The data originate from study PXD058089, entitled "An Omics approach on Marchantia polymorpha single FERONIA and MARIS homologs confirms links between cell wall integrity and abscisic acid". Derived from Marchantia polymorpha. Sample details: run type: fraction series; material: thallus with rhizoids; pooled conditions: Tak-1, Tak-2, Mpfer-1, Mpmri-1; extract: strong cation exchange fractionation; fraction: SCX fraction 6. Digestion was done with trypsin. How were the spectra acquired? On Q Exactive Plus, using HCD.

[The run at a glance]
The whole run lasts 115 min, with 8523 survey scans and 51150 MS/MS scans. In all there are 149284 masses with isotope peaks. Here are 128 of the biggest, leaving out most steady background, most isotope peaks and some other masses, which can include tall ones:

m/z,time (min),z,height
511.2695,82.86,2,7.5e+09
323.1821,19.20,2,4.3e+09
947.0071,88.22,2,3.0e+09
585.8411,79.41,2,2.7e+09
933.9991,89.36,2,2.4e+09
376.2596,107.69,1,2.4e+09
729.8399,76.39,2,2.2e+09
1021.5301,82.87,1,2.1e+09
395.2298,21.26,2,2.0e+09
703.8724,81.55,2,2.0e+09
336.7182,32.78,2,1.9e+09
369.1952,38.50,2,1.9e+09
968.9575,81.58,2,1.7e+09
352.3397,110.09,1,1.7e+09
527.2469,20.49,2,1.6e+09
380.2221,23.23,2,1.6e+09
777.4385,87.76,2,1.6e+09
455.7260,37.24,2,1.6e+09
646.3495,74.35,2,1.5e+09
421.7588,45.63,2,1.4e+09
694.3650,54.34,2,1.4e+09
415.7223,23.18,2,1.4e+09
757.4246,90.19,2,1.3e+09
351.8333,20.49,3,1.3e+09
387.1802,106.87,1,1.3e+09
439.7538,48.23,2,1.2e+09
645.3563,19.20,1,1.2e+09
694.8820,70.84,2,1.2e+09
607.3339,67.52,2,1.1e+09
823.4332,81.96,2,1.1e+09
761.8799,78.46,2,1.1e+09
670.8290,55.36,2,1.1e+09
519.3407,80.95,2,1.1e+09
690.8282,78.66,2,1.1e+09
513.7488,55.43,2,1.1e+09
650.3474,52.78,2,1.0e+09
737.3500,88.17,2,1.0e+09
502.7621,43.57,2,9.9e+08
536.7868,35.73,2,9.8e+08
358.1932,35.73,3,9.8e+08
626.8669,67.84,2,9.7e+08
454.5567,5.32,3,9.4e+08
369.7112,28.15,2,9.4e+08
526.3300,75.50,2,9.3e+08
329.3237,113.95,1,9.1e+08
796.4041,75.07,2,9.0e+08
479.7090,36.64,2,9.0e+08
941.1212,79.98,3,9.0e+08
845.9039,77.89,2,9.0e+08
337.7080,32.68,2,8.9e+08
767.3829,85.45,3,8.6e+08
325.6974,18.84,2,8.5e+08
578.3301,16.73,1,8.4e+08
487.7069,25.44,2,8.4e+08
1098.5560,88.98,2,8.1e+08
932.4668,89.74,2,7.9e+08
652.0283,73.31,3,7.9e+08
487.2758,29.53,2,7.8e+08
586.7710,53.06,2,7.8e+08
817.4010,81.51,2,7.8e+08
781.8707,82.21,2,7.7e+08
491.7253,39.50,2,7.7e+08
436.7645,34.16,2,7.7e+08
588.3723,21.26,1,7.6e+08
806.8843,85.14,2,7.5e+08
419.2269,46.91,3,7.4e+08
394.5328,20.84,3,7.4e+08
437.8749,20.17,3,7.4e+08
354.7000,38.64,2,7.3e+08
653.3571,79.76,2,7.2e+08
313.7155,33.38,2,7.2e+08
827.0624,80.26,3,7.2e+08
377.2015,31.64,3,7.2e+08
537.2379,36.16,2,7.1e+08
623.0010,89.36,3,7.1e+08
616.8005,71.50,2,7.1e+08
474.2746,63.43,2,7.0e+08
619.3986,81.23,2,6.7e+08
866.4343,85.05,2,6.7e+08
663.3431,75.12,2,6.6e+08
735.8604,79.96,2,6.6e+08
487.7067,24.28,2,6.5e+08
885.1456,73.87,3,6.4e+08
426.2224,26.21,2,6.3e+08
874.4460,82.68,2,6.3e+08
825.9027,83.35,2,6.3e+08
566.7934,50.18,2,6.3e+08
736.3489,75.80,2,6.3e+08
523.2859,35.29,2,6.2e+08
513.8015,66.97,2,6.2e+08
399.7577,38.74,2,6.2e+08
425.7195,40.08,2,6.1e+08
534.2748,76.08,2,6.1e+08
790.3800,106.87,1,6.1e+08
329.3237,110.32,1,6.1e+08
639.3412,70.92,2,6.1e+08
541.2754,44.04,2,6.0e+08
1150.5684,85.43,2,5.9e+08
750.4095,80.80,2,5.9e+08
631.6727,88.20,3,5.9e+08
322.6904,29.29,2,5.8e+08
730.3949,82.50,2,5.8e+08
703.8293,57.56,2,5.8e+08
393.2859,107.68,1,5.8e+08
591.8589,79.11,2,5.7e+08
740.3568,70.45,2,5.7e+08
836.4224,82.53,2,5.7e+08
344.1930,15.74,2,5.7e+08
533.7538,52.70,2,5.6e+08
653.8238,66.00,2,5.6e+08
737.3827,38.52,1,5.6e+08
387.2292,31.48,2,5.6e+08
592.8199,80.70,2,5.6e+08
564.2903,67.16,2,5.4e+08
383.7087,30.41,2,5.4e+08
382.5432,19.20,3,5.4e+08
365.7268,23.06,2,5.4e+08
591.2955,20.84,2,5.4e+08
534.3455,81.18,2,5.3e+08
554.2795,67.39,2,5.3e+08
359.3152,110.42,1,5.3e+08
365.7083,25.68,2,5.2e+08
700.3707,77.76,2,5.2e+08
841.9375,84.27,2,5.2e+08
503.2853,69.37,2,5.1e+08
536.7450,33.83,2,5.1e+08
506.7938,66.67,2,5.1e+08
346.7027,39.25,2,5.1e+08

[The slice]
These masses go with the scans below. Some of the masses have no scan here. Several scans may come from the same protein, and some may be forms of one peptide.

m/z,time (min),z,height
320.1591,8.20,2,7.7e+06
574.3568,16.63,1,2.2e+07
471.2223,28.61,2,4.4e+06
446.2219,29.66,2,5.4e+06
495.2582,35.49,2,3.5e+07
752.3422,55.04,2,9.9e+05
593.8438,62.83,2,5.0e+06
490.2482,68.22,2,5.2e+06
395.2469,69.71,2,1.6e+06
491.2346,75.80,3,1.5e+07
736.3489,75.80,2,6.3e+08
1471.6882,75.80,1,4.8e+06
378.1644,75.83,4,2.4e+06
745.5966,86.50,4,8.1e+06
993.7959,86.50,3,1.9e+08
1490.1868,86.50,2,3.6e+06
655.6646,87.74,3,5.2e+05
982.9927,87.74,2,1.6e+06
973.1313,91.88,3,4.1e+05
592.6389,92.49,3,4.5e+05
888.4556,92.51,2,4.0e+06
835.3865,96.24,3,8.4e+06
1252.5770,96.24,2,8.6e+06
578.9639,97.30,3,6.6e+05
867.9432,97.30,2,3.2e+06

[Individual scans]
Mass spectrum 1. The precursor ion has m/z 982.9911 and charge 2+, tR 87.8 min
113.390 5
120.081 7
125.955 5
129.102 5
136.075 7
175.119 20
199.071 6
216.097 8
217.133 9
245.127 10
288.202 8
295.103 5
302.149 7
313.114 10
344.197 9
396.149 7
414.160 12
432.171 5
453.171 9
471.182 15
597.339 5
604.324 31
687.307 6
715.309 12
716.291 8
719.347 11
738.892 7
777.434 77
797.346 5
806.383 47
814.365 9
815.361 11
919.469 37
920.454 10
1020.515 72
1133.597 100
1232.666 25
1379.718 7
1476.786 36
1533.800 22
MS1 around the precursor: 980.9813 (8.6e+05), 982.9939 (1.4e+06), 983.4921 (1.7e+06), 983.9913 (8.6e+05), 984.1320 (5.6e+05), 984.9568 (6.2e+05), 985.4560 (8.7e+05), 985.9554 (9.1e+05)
Explained peaks: 175.119 = y1 +R, 288.202 = y2 +L, 604.324 = y5 +GC[+57.0215]V, 719.347 = y6 +D, 806.383 = y7 +S, 919.469 = y8 +L, 1020.515 = y9 +T, 1133.597 = y10 +L, 1232.666 = y11 +V, 1379.718 = y12 +F, 1476.786 = y13 +P, 738.892 = y13^2, 1533.800 = y14 +G, 432.171 = b4, 199.071 = b2-H2O, 313.114 = b3-H2O, 414.160 = b4-H2O, 471.182 = b5-H2O, 715.309 = b7-H2O, 716.291 = b7-NH3, 814.365 = b8-H2O, 815.361 = b8-NH3, 216.097 = internal-NT, 217.133 = internal-PF-CO, 245.127 = internal-PF, 302.149 = internal-GPF, 344.197 = internal-PFV, 120.081 = Imm-F
Proposed peptides:
  ESNTGPFVLTLSDGC[+57.0215]VLR 0.99
Protein: FAD-binding domain-containing protein (AXG93_291s1230, A0A176VHK1)

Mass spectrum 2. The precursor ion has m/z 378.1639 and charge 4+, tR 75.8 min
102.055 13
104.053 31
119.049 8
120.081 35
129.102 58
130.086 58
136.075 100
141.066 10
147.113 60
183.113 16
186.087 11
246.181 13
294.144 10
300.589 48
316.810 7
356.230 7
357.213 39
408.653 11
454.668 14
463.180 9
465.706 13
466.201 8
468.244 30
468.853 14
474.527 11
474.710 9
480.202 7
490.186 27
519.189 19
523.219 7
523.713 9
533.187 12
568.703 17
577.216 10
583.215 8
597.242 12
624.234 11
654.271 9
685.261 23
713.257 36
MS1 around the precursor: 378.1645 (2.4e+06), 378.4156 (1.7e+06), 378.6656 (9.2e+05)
Explained peaks: 147.113 = y1 +K, 246.181 = y2 +V, 186.087 = b2 +AN, 713.257 = b6, 129.102 = y1-H2O, 130.086 = y1-NH3, 356.230 = y3-H2O, 357.213 = y3-NH3, 523.219 = y8-H2O^2, 523.713 = y8-NH3^2, 597.242 = y9-NH3^2, 654.271 = y10-NH3^2, 685.261 = a6, 102.055 = Imm-E, 104.053 = Imm-M, 120.081 = Imm-F, 136.075 = Imm-Y
Proposed peptides:
  ANNFDLMYEQVK and a calcium ion in place of two protons (+37.947 Da), position not fixed by the fragments 0.40
  another sequence or form 0.60
Protein: Phosphoribulokinase (AXG93_4225s1160, A0A176WTE0), if the peptide is right

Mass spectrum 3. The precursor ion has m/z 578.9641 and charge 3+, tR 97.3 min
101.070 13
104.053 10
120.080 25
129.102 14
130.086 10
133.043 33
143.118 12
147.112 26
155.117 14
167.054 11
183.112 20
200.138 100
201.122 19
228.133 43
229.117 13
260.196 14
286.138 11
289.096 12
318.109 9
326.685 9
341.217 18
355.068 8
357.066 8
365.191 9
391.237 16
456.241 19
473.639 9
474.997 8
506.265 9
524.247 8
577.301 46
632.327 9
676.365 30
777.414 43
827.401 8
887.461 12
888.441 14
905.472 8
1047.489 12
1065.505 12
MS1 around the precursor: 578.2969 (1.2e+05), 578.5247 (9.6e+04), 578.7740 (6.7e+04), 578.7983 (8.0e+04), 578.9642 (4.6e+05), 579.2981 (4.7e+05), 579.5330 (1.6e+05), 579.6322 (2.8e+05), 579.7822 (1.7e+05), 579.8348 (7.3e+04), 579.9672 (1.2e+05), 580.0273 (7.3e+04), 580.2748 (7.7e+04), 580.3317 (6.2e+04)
Explained peaks: 147.112 = y1 +K, 260.196 = y2 +I, 391.237 = y3 +M, 506.265 = y4 +D, 577.301 = y5 +A, 676.365 = y6 +V, 777.414 = y7 +T, 905.472 = y8 +Q, 1065.505 = y9 +C[+57.0215], 228.133 = b2 +NL, 341.217 = b3 +L, 456.241 = b4 +D, 129.102 = y1-H2O, 130.086 = y1-NH3, 887.461 = y8-H2O, 888.441 = y8-NH3, 1047.489 = y9-H2O, 524.247 = y9-H2O^2, 200.138 = a2, 183.112 = internal-TV-H2O, 201.122 = internal-TV, 229.117 = internal-LD, 286.138 = internal-VAD, 289.096 = internal-C[+57.0215]Q, 318.109 = internal-ADM, 101.070 = Imm-Q, 104.053 = Imm-M, 133.043 = Imm-C(cam)
Proposed peptides:
  NLLDLTC[+57.0215]QTVADMIK 0.99
Protein: SKP1 component dimerisation domain-containing protein (AXG93_4874s1110, A0A176WES8)

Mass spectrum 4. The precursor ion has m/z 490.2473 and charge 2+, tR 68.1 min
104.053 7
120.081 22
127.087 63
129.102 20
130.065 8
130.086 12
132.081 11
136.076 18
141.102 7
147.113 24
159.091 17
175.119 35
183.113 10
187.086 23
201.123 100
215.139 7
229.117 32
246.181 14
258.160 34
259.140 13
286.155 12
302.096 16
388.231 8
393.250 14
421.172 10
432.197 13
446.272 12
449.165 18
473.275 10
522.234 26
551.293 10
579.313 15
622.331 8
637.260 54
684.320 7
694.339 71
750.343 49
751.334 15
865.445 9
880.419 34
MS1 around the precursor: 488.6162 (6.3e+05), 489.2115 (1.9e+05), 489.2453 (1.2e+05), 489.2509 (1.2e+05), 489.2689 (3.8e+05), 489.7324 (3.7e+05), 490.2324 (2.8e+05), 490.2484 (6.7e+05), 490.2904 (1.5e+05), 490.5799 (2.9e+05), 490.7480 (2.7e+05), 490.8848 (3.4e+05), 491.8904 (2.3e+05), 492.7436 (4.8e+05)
Explained peaks: 147.113 = y1 +K, 246.181 = y2 +V, 393.250 = y3 +F, 579.313 = y5 +AD, 694.339 = y6 +D, 880.419 = y7 +W, 286.155 = b2 +VW, 129.102 = y1-H2O, 130.086 = y1-NH3, 432.197 = y7-NH3^2, 258.160 = a2, 302.096 = internal-DAD, 449.165 = internal-DADF, 120.081 = Imm-F, 159.091 = Imm-W
Proposed peptides:
  VWDADFVK 0.99
Protein: a variant or close relative of SKP1 component dimerisation domain-containing protein (AXG93_4874s1110, A0A176WES8)

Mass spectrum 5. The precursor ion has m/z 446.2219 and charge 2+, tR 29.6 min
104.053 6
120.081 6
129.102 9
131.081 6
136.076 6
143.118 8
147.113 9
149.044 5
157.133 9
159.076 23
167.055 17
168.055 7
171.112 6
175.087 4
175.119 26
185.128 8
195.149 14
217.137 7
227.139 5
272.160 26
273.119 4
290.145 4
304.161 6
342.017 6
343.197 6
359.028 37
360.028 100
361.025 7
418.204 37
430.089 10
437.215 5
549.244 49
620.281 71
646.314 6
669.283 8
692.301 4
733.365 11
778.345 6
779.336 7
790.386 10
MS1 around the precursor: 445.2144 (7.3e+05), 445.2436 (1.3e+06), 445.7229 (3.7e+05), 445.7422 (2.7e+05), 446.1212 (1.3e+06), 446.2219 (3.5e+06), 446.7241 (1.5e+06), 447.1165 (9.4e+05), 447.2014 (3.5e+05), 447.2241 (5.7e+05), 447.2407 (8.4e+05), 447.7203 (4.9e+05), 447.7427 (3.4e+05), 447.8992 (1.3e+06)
Explained peaks: 175.119 = y1 +R, 290.145 = y2 +D, 418.204 = y4 +GA, 549.244 = y5 +M, 620.281 = y6 +A, 733.365 = y7 +L, 790.386 = y8 +G, 159.076 = b2 +TG, 272.160 = b3 +L, 343.197 = b4 +A, 273.119 = y2-NH3, 131.081 = a2, 437.215 = prec-H2O^2, 143.118 = internal-GL-CO, 157.133 = internal-LA-CO, 171.112 = internal-GL, 185.128 = internal-LA, 104.053 = Imm-M
Proposed peptides:
  TGLAMGADR 0.99
Protein: Electron transfer flavoprotein subunit beta, mitochondrial (AXG93_3233s1130, A0A176WBQ7)

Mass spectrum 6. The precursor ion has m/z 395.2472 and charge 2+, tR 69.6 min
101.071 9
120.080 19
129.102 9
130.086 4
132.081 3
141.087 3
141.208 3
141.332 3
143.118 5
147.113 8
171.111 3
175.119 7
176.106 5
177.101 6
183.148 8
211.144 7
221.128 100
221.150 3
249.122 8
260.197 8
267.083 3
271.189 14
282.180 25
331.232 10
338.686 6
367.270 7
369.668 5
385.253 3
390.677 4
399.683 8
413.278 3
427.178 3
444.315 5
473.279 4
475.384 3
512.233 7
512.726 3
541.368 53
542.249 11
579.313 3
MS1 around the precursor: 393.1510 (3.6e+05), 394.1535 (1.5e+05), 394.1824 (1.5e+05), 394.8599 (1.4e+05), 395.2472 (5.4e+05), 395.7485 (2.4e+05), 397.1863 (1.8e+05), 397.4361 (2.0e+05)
Explained peaks: 147.113 = y1 +K, 260.197 = y2 +L, 331.232 = y3 +A, 444.315 = y4 +L, 541.368 = y5 +P, 271.189 = y5^2, 249.122 = b2 +TF, 129.102 = y1-H2O, 130.086 = y1-NH3, 221.128 = a2, 183.148 = internal-PL-CO, 211.144 = internal-PL, 282.180 = internal-PLA, 120.080 = Imm-F
Proposed peptides:
  TFPLALK 0.98
Protein: FAD-binding domain-containing protein (AXG93_291s1230, A0A176VHK1)

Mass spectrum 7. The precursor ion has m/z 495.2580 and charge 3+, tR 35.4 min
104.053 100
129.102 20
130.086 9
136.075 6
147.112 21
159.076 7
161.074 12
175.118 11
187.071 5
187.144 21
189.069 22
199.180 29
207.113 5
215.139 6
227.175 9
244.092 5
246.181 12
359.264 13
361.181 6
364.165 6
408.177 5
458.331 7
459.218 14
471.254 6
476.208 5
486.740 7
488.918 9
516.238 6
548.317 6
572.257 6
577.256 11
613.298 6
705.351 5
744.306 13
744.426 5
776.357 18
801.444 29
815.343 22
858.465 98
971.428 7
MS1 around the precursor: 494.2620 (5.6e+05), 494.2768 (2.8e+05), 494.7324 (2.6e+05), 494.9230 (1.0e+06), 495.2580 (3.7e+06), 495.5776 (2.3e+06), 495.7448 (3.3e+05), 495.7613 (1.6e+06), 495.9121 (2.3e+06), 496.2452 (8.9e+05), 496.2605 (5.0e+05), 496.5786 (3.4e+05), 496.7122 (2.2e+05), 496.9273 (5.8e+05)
Explained peaks: 175.118 = y1 +R, 361.181 = y3 +AD, 476.208 = y4 +D, 577.256 = y5 +T, 705.351 = y6 +K, 459.218 = y8^2 +PD, 516.238 = y9^2 +N, 548.317 = b5-H2O, 488.918 = prec-H2O^3
Proposed peptides:
  QPLLNPDKTDADR selected as M+1 0.90
Protein: Uncharacterized protein (AXG93_3893s1240, A0A176WCN9)

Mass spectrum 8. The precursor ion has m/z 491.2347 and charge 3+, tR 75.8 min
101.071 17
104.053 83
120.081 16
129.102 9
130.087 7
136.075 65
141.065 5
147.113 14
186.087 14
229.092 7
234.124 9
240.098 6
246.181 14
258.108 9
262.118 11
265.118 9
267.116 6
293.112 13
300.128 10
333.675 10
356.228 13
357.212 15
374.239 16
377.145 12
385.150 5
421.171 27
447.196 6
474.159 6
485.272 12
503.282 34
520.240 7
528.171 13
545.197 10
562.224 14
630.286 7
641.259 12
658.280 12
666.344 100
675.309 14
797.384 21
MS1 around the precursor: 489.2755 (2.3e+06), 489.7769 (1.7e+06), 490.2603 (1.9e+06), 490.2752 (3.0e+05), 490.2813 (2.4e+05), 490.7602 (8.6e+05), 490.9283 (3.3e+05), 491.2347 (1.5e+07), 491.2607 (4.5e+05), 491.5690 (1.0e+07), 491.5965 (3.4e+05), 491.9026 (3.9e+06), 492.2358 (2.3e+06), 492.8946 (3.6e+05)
Explained peaks: 147.113 = y1 +K, 246.181 = y2 +V, 374.239 = y3 +Q, 503.282 = y4 +E, 666.344 = y5 +Y, 333.675 = y5^2, 797.384 = y6 +M, 186.087 = b2 +AN, 300.128 = b3 +N, 447.196 = b4 +F, 562.224 = b5 +D, 675.309 = b6 +L, 129.102 = y1-H2O, 130.087 = y1-NH3, 356.228 = y3-H2O, 357.212 = y3-NH3, 485.272 = y4-H2O, 545.197 = b5-NH3, 658.280 = b6-NH3, 229.092 = internal-NN, 234.124 = internal-NF-CO, 240.098 = internal-EQ-H2O, 258.108 = internal-EQ, 262.118 = internal-NF, 265.118 = internal-YE-CO, 293.112 = internal-YE, 377.145 = internal-NFD, 421.171 = internal-YEQ, 520.240 = internal-YEQV, 101.071 = Imm-Q, 104.053 = Imm-M, 120.081 = Imm-F, 136.075 = Imm-Y
Proposed peptides:
  ANNFDLMYEQVK 0.99
Protein: Phosphoribulokinase (AXG93_4225s1160, A0A176WTE0)

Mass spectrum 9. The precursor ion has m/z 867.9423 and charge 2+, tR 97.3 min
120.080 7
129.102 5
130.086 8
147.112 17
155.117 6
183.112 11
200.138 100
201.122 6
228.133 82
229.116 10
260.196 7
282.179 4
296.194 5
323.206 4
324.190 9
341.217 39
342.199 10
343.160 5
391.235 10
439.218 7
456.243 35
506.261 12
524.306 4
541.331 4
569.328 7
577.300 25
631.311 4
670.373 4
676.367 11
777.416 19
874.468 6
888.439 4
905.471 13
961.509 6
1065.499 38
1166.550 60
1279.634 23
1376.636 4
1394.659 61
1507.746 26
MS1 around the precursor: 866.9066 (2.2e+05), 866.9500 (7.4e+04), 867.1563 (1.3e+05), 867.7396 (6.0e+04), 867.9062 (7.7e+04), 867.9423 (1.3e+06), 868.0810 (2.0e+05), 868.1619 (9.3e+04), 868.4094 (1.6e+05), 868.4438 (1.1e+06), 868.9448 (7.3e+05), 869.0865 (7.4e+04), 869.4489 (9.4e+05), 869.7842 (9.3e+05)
Same neutral mass as scan 3, in a different charge state and at about the same time. Recurring here: scan 3's y2, y3, y4, y5, y6, y7, y8 and y9.
Explained peaks: 147.112 = y1 +K, 260.196 = y2 +I, 391.235 = y3 +M, 506.261 = y4 +D, 577.300 = y5 +A, 676.367 = y6 +V, 777.416 = y7 +T, 905.471 = y8 +Q, 1065.499 = y9 +C[+57.0215], 1166.550 = y10 +T, 1279.634 = y11 +L, 1394.659 = y12 +D, 1507.746 = y13 +L, 228.133 = b2 +NL, 341.217 = b3 +L, 456.243 = b4 +D, 569.328 = b5 +L, 670.373 = b6 +T, 129.102 = y1-H2O, 130.086 = y1-NH3, 888.439 = y8-NH3, 631.311 = y11-H2O^2, 1376.636 = y12-H2O, 323.206 = b3-H2O, 324.190 = b3-NH3, 439.218 = b4-NH3, 200.138 = a2, 541.331 = a5, 183.112 = internal-TV-H2O, 201.122 = internal-TV, 229.116 = internal-LD, 342.199 = internal-LLD
Proposed peptides:
  NLLDLTC[+57.0215]QTVADMIK 0.99
Protein: SKP1 component dimerisation domain-containing protein (AXG93_4874s1110, A0A176WES8)

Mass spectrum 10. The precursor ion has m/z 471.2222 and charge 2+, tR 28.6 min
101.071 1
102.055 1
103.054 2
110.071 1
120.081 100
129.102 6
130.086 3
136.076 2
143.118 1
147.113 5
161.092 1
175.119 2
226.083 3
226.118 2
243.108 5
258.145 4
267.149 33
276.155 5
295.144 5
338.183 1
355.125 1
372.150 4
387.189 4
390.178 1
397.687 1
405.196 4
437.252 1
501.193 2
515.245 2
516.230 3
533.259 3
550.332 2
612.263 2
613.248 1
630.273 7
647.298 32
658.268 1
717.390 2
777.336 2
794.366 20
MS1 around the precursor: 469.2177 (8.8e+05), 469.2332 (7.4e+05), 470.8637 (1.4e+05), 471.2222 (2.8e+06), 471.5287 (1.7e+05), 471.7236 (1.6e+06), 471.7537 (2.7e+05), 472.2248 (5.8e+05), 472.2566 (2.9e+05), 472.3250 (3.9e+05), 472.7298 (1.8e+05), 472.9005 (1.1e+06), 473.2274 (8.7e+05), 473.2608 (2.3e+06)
Explained peaks: 147.113 = y1 +K, 276.155 = y2 +E, 405.196 = y3 +E, 533.259 = y4 +Q, 647.298 = y5 +N, 794.366 = y6 +F, 397.687 = y6^2, 295.144 = b2 +FF, 129.102 = y1-H2O, 130.086 = y1-NH3, 258.145 = y2-H2O, 387.189 = y3-H2O, 515.245 = y4-H2O, 516.230 = y4-NH3, 630.273 = y5-NH3, 267.149 = a2, 243.108 = internal-NQ, 372.150 = internal-NQE, 390.178 = internal-FNQ, 501.193 = internal-NQEE, 101.071 = Imm-Q, 102.055 = Imm-E, 120.081 = Imm-F
Proposed peptides:
  FFNQEEK 0.99
Protein: FAD-binding domain-containing protein (AXG93_291s1230, A0A176VHK1)

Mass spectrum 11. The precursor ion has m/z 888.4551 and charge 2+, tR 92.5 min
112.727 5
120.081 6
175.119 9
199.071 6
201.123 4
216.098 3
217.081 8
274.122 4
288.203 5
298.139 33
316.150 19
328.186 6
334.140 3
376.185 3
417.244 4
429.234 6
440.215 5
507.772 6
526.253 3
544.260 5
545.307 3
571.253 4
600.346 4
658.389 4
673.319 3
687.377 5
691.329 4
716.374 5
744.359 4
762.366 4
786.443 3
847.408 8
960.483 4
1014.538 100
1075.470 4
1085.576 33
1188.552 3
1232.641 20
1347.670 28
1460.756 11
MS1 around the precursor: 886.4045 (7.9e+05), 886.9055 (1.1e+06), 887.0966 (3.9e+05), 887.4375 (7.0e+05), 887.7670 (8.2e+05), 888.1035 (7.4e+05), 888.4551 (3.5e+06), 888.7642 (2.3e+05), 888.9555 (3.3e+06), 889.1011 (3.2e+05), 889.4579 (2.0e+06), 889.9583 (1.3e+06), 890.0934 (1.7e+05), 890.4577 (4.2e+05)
Explained peaks: 175.119 = y1 +R, 288.203 = y2 +I, 417.244 = y3 +E, 545.307 = y4 +Q, 658.389 = y5 +L, 786.443 = y6 +Q, 1014.538 = y8 +PM, 507.772 = y8^2, 1085.576 = y9 +A, 1232.641 = y10 +F, 1347.670 = y11 +D, 1460.756 = y12 +L, 217.081 = b2 +DT, 316.150 = b3 +V, 429.234 = b4 +L, 544.260 = b5 +D, 691.329 = b6 +F, 762.366 = b7 +A, 199.071 = b2-H2O, 298.139 = b3-H2O, 526.253 = b5-H2O, 673.319 = b6-H2O, 744.359 = b7-H2O, 201.123 = internal-TV, 328.186 = internal-VLD, 334.140 = internal-DFA, 376.185 = internal-LDF, 120.081 = Imm-F
Proposed peptides:
  DTVLDFAPMQLQEIR 0.99
Protein: Uncharacterized protein (AXG93_1162s1140, A0A176WQ40)

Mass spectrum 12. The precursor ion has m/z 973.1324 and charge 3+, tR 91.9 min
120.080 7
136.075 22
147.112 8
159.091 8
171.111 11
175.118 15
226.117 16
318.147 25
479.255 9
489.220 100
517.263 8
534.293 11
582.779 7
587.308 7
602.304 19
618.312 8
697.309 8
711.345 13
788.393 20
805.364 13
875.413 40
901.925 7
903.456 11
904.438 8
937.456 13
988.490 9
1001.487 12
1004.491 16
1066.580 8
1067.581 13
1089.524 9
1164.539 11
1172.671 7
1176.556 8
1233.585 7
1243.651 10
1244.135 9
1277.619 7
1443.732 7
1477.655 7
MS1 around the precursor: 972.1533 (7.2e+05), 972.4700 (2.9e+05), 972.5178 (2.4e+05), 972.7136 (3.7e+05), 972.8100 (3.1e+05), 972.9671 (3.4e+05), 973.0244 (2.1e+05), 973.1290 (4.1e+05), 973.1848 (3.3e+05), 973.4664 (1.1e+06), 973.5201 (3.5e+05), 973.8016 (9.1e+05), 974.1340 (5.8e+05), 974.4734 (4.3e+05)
Explained peaks: 175.118 = y1 +R, 489.220 = y4 +PC[+57.0215]G, 602.304 = y5 +I, 788.393 = y6 +W, 875.413 = y7 +S, 988.490 = y8 +I, 1089.524 = y9 +T, 1176.556 = y10 +S, 1233.585 = y11 +G, 1477.655 = y13 +DE, 805.364 = b7, 1001.487 = b9 +PV, 1164.539 = b10 +Y, 582.779 = b10^2, 1277.619 = b11 +L, 120.080 = Imm-F, 136.075 = Imm-Y, 159.091 = Imm-W
Proposed peptides:
  EGVKDFEPVYLYDEGSTISWIPC[+57.0215]GR 0.99
Protein: Phosphoribulokinase (AXG93_4225s1160, A0A176WTE0)

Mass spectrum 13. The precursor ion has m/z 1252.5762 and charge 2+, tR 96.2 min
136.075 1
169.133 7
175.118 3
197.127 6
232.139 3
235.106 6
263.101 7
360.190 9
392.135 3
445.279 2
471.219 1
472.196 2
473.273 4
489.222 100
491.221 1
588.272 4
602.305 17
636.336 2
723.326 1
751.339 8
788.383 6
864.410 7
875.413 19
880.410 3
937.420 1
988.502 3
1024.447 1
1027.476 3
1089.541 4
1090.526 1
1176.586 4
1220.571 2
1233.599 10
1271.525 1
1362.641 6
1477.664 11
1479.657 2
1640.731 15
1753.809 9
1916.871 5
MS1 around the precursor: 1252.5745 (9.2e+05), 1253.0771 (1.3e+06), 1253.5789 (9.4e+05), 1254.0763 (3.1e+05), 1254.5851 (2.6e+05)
Against scan 12, the neutral mass is about 413.24 Da lighter. Recurring here: that scan's y4, y5, y6, y7, y8, y9, y11 and y13.
Explained peaks: 175.118 = y1 +R, 232.139 = y2 +G, 489.222 = y4 +PC[+57.0215], 602.305 = y5 +I, 788.383 = y6 +W, 875.413 = y7 +S, 988.502 = y8 +I, 1089.541 = y9 +T, 1176.586 = y10 +S, 1233.599 = y11 +G, 1362.641 = y12 +E, 1477.664 = y13 +D, 1640.731 = y14 +Y, 1753.809 = y15 +L, 1916.871 = y16 +Y, 263.101 = b2 +DF, 588.272 = b5 +EPV, 864.410 = b7 +YL, 1027.476 = b8 +Y, 1271.525 = b10 +DE, 472.196 = y4-NH3, 235.106 = a2, 169.133 = internal-PV-CO, 197.127 = internal-PV, 360.190 = internal-PVY, 473.273 = internal-PVYL, 636.336 = internal-PVYLY, 136.075 = Imm-Y
Proposed peptides:
  DFEPVYLYDEGSTISWIPC[+57.0215]GR 0.99
Protein: Phosphoribulokinase (AXG93_4225s1160, A0A176WTE0)

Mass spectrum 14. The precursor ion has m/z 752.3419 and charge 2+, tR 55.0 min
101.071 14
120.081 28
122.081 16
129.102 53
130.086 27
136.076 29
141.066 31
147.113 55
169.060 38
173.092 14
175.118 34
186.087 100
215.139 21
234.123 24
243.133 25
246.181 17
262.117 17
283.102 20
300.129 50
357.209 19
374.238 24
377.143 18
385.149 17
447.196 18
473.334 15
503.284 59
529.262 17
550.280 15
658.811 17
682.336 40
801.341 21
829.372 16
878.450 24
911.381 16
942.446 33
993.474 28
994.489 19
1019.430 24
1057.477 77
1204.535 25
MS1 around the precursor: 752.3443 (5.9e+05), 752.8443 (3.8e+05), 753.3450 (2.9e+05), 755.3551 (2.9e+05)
Against scan 8, this peptide measures about 31.99 Da heavier. The peaks in common include scan 8's b2, b3, b4, y1, y2, y3 and y4. Moved by the same mass: that scan's y6 to 829.372.
Explained peaks: 147.113 = y1 +K, 246.181 = y2 +V, 374.238 = y3 +Q, 503.284 = y4 +E, 829.372 = y6 +M[+31.9898]Y, 942.446 = y7 +L, 1057.477 = y8 +D, 1204.535 = y9 +F, 186.087 = b2 +AN, 300.129 = b3 +N, 447.196 = b4 +F, 129.102 = y1-H2O, 130.086 = y1-NH3, 357.209 = y3-NH3, 169.060 = b2-NH3, 283.102 = b3-NH3, 234.123 = internal-NF-CO, 262.117 = internal-NF, 377.143 = internal-NFD, 101.071 = Imm-Q, 120.081 = Imm-F, 136.076 = Imm-Y
Proposed peptides:
  ANNFDLM[+31.9898]YEQVK 0.90
Protein: Phosphoribulokinase (AXG93_4225s1160, A0A176WTE0)

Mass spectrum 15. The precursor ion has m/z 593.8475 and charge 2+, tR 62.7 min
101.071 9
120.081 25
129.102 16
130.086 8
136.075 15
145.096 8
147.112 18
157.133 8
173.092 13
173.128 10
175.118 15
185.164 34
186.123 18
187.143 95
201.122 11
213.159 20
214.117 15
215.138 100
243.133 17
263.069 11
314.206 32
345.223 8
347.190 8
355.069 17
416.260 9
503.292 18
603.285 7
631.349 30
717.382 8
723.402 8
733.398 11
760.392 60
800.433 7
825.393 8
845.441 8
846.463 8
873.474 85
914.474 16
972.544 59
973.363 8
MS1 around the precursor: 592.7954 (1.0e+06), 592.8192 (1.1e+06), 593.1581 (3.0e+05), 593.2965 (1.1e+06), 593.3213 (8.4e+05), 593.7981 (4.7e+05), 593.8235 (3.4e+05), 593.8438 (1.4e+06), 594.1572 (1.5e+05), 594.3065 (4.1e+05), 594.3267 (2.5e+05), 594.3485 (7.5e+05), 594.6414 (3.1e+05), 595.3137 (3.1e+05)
Explained peaks: 175.118 = y1 +R, 345.223 = y3 +GL, 416.260 = y4 +A, 503.292 = y5 +S, 631.349 = y6 +Q, 760.392 = y7 +E, 873.474 = y8 +L, 972.544 = y9 +V, 215.138 = b2 +TL, 314.206 = b3 +V, 187.143 = a2, 185.164 = internal-LV-CO, 213.159 = internal-LV, 243.133 = internal-LE, 101.071 = Imm-Q
Proposed peptides:
  TLVLEQSAGLR 0.90
Protein: FAD-binding domain-containing protein (AXG93_291s1230, A0A176VHK1)

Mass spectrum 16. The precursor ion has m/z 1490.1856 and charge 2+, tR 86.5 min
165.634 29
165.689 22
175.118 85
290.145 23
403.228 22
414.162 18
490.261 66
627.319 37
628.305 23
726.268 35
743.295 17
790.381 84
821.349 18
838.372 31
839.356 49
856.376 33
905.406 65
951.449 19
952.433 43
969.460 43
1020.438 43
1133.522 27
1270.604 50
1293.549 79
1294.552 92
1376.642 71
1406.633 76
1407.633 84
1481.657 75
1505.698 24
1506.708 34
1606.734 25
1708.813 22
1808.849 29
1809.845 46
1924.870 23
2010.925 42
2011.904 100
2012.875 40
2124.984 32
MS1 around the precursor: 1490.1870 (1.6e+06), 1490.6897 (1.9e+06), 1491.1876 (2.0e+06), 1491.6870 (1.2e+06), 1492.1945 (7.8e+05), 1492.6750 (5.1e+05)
Explained peaks: 175.118 = y1 +R, 290.145 = y2 +D, 403.228 = y3 +L, 490.261 = y4 +S, 627.319 = y5 +H, 790.381 = y6 +Y, 905.406 = y7 +D, 1020.438 = y8 +D, 1133.522 = y9 +L, 1293.549 = y10 +C[+57.0215], 1406.633 = y11 +I, 1505.698 = y12 +V, 1606.734 = y13 +T, 1808.849 = y15 +TT, 743.295 = b8, 856.376 = b9 +L, 969.460 = b10 +I, 726.268 = b8-NH3, 838.372 = b9-H2O, 839.356 = b9-NH3, 951.449 = b10-H2O, 952.433 = b10-NH3, 1481.657 = prec-NH3^2, 414.162 = internal-NPDS, 1294.552 = y10 M+1, 1407.633 = y11 M+1, 1506.708 = y12 M+1, 1809.845 = y15 M+1
Proposed peptides:
  GGNPDSNTLISDTTTVIC[+57.0215]LDDYHSLDR 0.99
Protein: Phosphoribulokinase (AXG93_4225s1160, A0A176WTE0)

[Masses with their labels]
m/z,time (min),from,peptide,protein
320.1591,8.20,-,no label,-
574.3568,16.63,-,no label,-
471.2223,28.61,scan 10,FFNQEEK,FAD-binding domain-containing protein (A0A176VHK1)
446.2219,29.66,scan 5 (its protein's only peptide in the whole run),TGLAMGADR,"Electron transfer flavoprotein subunit beta, mitochondrial (A0A176WBQ7) (rests on one peptide)"
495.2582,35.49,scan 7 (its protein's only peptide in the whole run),QPLLNPDKTDADR selected as M+1,Uncharacterized protein (A0A176WCN9) (rests on one peptide)
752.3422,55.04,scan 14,ANNFDLM[+31.9898]YEQVK,Phosphoribulokinase (A0A176WTE0)
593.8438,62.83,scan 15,TLVLEQSAGLR,FAD-binding domain-containing protein (A0A176VHK1)
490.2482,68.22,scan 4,VWDADFVK,a variant or close relative of SKP1 component dimerisation domain-containing protein (A0A176WES8)
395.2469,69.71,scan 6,TFPLALK,FAD-binding domain-containing protein (A0A176VHK1)
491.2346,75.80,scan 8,ANNFDLMYEQVK,Phosphoribulokinase (A0A176WTE0)
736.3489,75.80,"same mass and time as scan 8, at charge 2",ANNFDLMYEQVK,Phosphoribulokinase (A0A176WTE0)
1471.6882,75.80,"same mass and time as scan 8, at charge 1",ANNFDLMYEQVK,Phosphoribulokinase (A0A176WTE0)
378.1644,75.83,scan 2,ANNFDLMYEQVK + a calcium ion in place of two protons (+37.947 Da) (site open) (only a guess),"Phosphoribulokinase (A0A176WTE0), if the peptide is right"
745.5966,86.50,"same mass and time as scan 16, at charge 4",GGNPDSNTLISDTTTVIC[+57.0215]LDDYHSLDR,Phosphoribulokinase (A0A176WTE0)
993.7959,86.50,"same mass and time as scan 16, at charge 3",GGNPDSNTLISDTTTVIC[+57.0215]LDDYHSLDR,Phosphoribulokinase (A0A176WTE0)
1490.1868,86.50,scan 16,GGNPDSNTLISDTTTVIC[+57.0215]LDDYHSLDR,Phosphoribulokinase (A0A176WTE0)
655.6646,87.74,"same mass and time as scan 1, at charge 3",ESNTGPFVLTLSDGC[+57.0215]VLR,FAD-binding domain-containing protein (A0A176VHK1)
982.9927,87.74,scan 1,ESNTGPFVLTLSDGC[+57.0215]VLR,FAD-binding domain-containing protein (A0A176VHK1)
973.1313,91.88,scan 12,EGVKDFEPVYLYDEGSTISWIPC[+57.0215]GR,Phosphoribulokinase (A0A176WTE0)
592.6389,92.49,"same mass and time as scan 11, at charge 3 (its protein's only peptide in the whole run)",DTVLDFAPMQLQEIR,Uncharacterized protein (A0A176WQ40) (rests on one peptide)
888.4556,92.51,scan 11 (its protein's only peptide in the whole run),DTVLDFAPMQLQEIR,Uncharacterized protein (A0A176WQ40) (rests on one peptide)
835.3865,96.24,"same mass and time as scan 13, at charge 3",DFEPVYLYDEGSTISWIPC[+57.0215]GR,Phosphoribulokinase (A0A176WTE0)
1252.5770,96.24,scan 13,DFEPVYLYDEGSTISWIPC[+57.0215]GR,Phosphoribulokinase (A0A176WTE0)
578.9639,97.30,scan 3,NLLDLTC[+57.0215]QTVADMIK,SKP1 component dimerisation domain-containing protein (A0A176WES8)
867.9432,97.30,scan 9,NLLDLTC[+57.0215]QTVADMIK,SKP1 component dimerisation domain-containing protein (A0A176WES8)

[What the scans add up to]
- Scans 1, 6, 10 and 15: 4 peptides of FAD-binding domain-containing protein (AXG93_291s1230, A0A176VHK1). These scans cover residues 124-134, 171-177, 227-244 and 447-453 of its 505 residues.
- Scans 3, 4 and 9: 2 peptides of SKP1 component dimerisation domain-containing protein (AXG93_4874s1110, A0A176WES8) or of its close relatives.
- Scans 8, 12, 13, 14 and 16: 4 peptides of Phosphoribulokinase (AXG93_4225s1160, A0A176WTE0). These scans cover residues 125-151, 166-177 and 309-333 of its 437 residues. Scan 2 may belong here too.